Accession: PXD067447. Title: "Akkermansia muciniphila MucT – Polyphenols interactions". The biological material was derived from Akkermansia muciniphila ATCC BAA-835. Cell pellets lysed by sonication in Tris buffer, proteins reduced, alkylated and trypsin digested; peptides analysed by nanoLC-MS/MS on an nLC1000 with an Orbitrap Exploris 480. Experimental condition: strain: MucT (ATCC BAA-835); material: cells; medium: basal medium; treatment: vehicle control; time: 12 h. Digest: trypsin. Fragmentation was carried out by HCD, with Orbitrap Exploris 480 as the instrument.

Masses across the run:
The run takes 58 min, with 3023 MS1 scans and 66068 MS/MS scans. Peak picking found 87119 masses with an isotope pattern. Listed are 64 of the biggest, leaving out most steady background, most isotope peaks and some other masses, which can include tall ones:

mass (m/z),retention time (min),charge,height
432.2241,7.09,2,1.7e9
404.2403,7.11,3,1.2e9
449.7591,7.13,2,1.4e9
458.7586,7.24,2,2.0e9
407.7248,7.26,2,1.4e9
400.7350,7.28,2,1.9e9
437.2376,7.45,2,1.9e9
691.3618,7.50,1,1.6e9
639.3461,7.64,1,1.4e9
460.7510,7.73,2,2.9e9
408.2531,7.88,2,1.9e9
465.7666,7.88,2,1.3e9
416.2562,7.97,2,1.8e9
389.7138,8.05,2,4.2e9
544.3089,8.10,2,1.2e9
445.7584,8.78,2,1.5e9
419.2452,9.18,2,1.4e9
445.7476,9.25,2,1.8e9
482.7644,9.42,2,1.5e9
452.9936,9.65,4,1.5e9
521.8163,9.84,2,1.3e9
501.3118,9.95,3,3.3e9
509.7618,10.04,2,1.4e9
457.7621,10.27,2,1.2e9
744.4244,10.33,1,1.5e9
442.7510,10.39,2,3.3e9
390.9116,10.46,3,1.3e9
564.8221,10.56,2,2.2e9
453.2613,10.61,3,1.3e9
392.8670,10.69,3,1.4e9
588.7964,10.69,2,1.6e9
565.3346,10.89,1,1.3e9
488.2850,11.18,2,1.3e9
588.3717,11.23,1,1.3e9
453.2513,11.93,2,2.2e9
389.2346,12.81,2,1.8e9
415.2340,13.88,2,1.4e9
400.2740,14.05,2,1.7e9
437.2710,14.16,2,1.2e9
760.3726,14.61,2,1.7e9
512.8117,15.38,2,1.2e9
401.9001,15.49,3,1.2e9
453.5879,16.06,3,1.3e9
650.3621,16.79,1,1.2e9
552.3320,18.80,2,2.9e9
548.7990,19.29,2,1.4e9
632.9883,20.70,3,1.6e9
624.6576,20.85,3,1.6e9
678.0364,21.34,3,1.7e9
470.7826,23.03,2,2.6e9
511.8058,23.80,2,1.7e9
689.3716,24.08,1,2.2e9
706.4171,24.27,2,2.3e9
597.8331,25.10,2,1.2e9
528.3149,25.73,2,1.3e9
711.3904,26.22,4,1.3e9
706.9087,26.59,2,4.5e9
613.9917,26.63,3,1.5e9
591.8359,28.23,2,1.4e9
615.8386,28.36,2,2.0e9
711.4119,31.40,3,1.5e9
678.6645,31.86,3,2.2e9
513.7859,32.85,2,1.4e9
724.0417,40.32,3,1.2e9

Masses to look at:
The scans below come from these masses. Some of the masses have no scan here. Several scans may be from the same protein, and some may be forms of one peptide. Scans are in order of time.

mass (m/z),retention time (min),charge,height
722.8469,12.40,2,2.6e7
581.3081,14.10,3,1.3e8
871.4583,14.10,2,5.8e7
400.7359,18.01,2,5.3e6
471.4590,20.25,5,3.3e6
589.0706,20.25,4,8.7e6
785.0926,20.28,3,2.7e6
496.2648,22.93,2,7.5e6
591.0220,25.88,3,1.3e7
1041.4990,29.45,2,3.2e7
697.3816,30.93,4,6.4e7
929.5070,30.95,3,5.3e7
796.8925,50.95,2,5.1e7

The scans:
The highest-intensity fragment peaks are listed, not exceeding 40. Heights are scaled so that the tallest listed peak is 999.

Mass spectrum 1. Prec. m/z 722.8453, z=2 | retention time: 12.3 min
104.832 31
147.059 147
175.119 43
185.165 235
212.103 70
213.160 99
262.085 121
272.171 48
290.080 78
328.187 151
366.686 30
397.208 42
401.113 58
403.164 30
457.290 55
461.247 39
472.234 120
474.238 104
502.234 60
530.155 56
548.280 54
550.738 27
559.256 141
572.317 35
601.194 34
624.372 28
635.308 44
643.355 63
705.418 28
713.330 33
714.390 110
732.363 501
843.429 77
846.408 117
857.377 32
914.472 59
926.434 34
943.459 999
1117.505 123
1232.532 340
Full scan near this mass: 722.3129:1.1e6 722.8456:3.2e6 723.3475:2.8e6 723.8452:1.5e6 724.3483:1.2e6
Proposed sequence: VIDC[+71.0371]PNPSSGQTR
Probability correct: 90%
Annotated peaks: 175.119 y1, 461.247 y4, 548.280 y5, 635.308 y6, 732.363 y7, 366.686 y7^2, 846.408 y8, 943.459 y9, 472.234 y9^2, 1117.505 y10, 559.256 y10^2, 1232.532 y11, 213.160 b2, 328.187 b3, 502.234 b4, 713.330 b6, 926.434 y9-NH3, 550.738 y10-NH3^2, 185.165 a2, 474.238 a4, 212.103 internal-PN, 262.085 internal-DC[+71.0371]-CO, 290.080 internal-DC[+71.0371], 403.164 internal-IDC[+71.0371]

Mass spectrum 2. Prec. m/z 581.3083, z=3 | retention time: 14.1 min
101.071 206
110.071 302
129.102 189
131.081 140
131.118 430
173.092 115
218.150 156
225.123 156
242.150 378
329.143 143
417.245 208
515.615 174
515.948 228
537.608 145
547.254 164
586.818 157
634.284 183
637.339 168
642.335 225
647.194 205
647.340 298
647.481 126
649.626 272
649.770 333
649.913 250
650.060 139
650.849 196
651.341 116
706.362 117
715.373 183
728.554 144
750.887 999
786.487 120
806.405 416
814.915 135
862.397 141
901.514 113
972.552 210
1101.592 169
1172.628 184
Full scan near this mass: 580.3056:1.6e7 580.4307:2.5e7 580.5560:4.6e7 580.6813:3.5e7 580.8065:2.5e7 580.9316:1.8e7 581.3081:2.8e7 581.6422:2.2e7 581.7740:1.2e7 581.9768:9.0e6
Proposed sequence: LQAEQAEADKQIAQAK
Probability correct: 99%
Annotated peaks: 218.150 y2, 417.245 y4, 786.487 y7, 901.514 y8, 972.552 y9, 1101.592 y10, 1172.628 y11, 586.818 y11^2, 650.849 y12^2, 715.373 y13^2, 750.887 y14^2, 814.915 y15^2, 242.150 b2, 129.102 y1-H2O, 642.335 y12-NH3^2, 706.362 y13-H2O^2, 806.405 y15-NH3^2, 225.123 b2-NH3, 329.143 internal-QAE, 101.071 imm. Q

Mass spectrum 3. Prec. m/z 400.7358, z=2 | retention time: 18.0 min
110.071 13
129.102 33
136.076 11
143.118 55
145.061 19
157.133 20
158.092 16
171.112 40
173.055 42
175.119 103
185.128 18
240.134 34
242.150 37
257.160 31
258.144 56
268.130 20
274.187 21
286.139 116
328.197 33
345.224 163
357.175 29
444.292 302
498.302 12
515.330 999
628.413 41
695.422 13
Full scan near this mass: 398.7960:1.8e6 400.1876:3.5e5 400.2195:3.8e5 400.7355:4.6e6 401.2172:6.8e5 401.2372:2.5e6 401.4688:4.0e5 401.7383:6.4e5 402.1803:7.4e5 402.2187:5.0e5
Proposed sequence: DGIAVAVR
Probability correct: 99%
Annotated peaks: 175.119 y1, 274.187 y2, 345.224 y3, 444.292 y4, 515.330 y5, 628.413 y6, 173.055 b2, 286.139 b3, 357.175 b4, 158.092 y1-NH3, 257.160 y2-NH3, 328.197 y3-NH3, 498.302 y5-NH3, 268.130 b3-H2O, 145.061 a2, 258.144 a3, 143.118 internal-GI-CO, 157.133 internal-IA-CO, 171.112 internal-GI, 185.128 internal-IA, 242.150 internal-GIA

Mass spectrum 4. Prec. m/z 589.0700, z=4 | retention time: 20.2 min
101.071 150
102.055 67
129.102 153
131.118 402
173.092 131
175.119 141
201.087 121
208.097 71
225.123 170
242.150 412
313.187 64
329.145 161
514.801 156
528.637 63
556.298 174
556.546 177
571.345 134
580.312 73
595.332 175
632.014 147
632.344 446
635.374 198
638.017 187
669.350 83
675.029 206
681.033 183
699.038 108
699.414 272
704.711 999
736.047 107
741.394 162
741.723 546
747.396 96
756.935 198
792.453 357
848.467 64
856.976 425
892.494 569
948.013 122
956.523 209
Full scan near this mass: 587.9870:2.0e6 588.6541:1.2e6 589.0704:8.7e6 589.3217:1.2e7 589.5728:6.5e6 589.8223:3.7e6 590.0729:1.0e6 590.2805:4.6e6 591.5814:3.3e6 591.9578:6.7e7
Relative to scan 2, the neutral mass is about 611.35 Da heavier. Shared peaks include that scan's b2. Moved by the same mass, divided by the ion's charge: that scan's y11^2 to 892.494 (y16^2 here), y12^2 to 956.523 (y17^2 here).
Proposed sequence: LQAEQAEADKQIAQAKAEVRR
Probability correct: 99%
Annotated peaks: 175.119 y1, 514.801 y9^2, 571.345 y10^2, 635.374 y11^2, 756.935 y13^2, 792.453 y14^2, 528.637 y14^3, 856.976 y15^2, 892.494 y16^2, 595.332 y16^3, 956.523 y17^2, 638.017 y17^3, 681.033 y18^3, 704.711 y19^3, 747.396 y20^3, 242.150 b2, 313.187 b3, 848.467 y15-NH3^2, 948.013 y17-NH3^2, 225.123 b2-NH3, 173.092 internal-AE-CO, 201.087 internal-AE, 329.145 internal-QAE, 101.071 imm. Q, 102.055 imm. E

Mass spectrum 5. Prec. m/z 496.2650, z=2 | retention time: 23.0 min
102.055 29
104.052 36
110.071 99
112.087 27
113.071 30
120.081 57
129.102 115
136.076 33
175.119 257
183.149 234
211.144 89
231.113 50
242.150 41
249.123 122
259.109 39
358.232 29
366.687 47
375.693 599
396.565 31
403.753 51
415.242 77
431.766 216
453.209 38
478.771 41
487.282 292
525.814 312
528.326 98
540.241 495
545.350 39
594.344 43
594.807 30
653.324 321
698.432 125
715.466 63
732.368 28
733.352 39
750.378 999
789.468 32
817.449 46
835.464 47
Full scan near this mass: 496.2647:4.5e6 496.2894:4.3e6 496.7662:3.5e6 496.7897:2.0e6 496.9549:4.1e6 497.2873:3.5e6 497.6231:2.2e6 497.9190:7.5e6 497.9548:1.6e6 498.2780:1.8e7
Proposed sequence: AGIPLSYDR
Probability correct: 99%
Annotated peaks: 175.119 y1, 453.209 y3, 540.241 y4, 653.324 y5, 750.378 y6, 375.693 y6^2, 242.150 b3, 732.368 y6-H2O, 733.352 y6-NH3, 366.687 y6-H2O^2, 183.149 internal-IP-CO, 211.144 internal-IP, 112.087 imm. R-NH3, 136.076 imm. Y

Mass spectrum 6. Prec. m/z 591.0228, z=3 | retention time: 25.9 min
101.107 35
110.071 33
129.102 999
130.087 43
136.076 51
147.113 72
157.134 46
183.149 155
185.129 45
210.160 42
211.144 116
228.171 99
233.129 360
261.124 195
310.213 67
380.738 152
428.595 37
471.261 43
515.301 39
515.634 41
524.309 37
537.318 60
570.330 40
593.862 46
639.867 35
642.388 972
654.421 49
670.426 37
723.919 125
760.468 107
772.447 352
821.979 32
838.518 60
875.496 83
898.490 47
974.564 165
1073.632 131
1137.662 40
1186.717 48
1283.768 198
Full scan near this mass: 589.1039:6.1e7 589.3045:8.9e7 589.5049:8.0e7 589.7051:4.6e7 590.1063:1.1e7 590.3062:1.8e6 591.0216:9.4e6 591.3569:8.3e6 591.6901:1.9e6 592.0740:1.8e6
Proposed sequence: KVPYPLVVDTRITAAK
Probability correct: 99%
Annotated peaks: 147.113 y1, 760.468 y7, 380.738 y7^2, 875.496 y8, 974.564 y9, 1073.632 y10, 537.318 y10^2, 1186.717 y11, 593.862 y11^2, 1283.768 y12, 642.388 y12^2, 723.919 y13^2, 772.447 y14^2, 515.301 y14^3, 821.979 y15^2, 228.171 b2, 129.102 y1-H2O, 130.087 y1-NH3, 210.160 b2-H2O, 211.144 b2-NH3, 471.261 b4-NH3, 101.107 a1, 233.129 internal-PY-CO, 261.124 internal-PY, 310.213 internal-PLV, 524.309 internal-PLVVD, 570.330 internal-PYPLV, 136.076 imm. Y, 515.634 y14^3 isotope

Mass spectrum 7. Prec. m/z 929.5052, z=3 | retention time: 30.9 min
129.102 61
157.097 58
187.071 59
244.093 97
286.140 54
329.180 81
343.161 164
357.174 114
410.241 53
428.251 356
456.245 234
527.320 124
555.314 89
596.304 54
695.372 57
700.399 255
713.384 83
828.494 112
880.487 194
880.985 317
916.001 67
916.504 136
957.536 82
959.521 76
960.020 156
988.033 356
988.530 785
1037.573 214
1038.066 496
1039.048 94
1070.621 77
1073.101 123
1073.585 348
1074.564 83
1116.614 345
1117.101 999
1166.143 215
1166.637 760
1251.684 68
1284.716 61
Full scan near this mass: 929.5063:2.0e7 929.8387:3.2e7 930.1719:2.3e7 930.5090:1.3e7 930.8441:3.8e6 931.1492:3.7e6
Proposed sequence: VGEGIVSAVGSAPSYKDVLEKPEVISR
Probability correct: 99%
Annotated peaks: 700.399 y6, 828.494 y7, 957.536 y8, 1070.621 y9, 1284.716 y11, 880.487 y15^2, 916.001 y16^2, 959.521 y17^2, 988.033 y18^2, 1037.573 y19^2, 1166.143 y22^2, 157.097 b2, 286.140 b3, 343.161 b4, 456.245 b5, 555.314 b6, 713.384 b8, 695.372 b8-H2O, 129.102 a2, 428.251 a5, 527.320 a6, 244.093 internal-GEG, 880.985 y15^2 isotope, 916.504 y16^2 isotope, 960.020 y17^2 isotope, 988.530 y18^2 isotope, 1038.066 y19^2 isotope

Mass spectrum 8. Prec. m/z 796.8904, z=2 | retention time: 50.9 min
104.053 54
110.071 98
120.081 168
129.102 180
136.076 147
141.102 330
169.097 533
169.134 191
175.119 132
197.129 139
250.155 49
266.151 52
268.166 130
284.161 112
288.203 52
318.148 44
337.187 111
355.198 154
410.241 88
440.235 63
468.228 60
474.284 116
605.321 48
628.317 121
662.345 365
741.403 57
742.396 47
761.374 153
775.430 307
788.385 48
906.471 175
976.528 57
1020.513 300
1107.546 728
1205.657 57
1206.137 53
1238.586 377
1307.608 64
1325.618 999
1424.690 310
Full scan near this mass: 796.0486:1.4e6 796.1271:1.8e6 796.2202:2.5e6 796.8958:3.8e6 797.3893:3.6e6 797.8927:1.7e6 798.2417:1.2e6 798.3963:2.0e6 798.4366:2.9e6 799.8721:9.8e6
Proposed sequence: APVSMSNMLGMWLR
Probability correct: 99%
Annotated peaks: 175.119 y1, 288.203 y2, 474.284 y3, 605.321 y4, 662.345 y5, 775.430 y6, 906.471 y7, 1020.513 y8, 1107.546 y9, 1238.586 y10, 1325.618 y11, 1424.690 y12, 761.374 y13^2, 169.097 b2, 268.166 b3, 355.198 b4, 1307.608 y11-H2O, 250.155 b3-H2O, 337.187 b4-H2O, 468.228 b5-H2O, 141.102 a2, 788.385 parent-NH3^2, 169.134 internal-PV-CO, 197.129 internal-PV, 266.151 internal-PVS-H2O, 284.161 internal-PVS, 104.053 imm. M
Another precursor seems to contribute: GLM[+15.9949]AKPSGEIIERPITANFREGLSVLEYFISTHGAR (5+, m/z 796.02): 318.148 b3, 440.235 y4, 628.317 y6, 741.403 y7

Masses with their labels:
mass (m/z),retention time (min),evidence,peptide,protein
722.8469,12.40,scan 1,VIDC[+71.0371]PNPSSGQTR,floA
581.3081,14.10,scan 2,LQAEQAEADKQIAQAK,floA
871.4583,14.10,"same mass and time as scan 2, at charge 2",LQAEQAEADKQIAQAK,floA
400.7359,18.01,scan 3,DGIAVAVR,floA
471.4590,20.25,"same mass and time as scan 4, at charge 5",LQAEQAEADKQIAQAKAEVRR,floA
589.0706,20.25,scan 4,LQAEQAEADKQIAQAKAEVRR,floA
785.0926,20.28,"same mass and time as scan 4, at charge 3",LQAEQAEADKQIAQAKAEVRR,floA
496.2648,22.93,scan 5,AGIPLSYDR,floA
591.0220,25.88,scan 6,KVPYPLVVDTRITAAK,floA
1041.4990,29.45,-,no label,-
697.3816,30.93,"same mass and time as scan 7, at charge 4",VGEGIVSAVGSAPSYKDVLEKPEVISR,floA
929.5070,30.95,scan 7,VGEGIVSAVGSAPSYKDVLEKPEVISR,floA
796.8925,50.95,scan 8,APVSMSNMLGMWLR,floA

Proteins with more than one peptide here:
- Scans 1, 2, 3, 4, 5, 6, 7 and 8: 8 peptides of Flotillin-like protein FloA (floA, B2UQ16). These scans cover residues 49-78, 111-119, 146-158, 165-172, 197-223 and 256-276 of its 349 residues.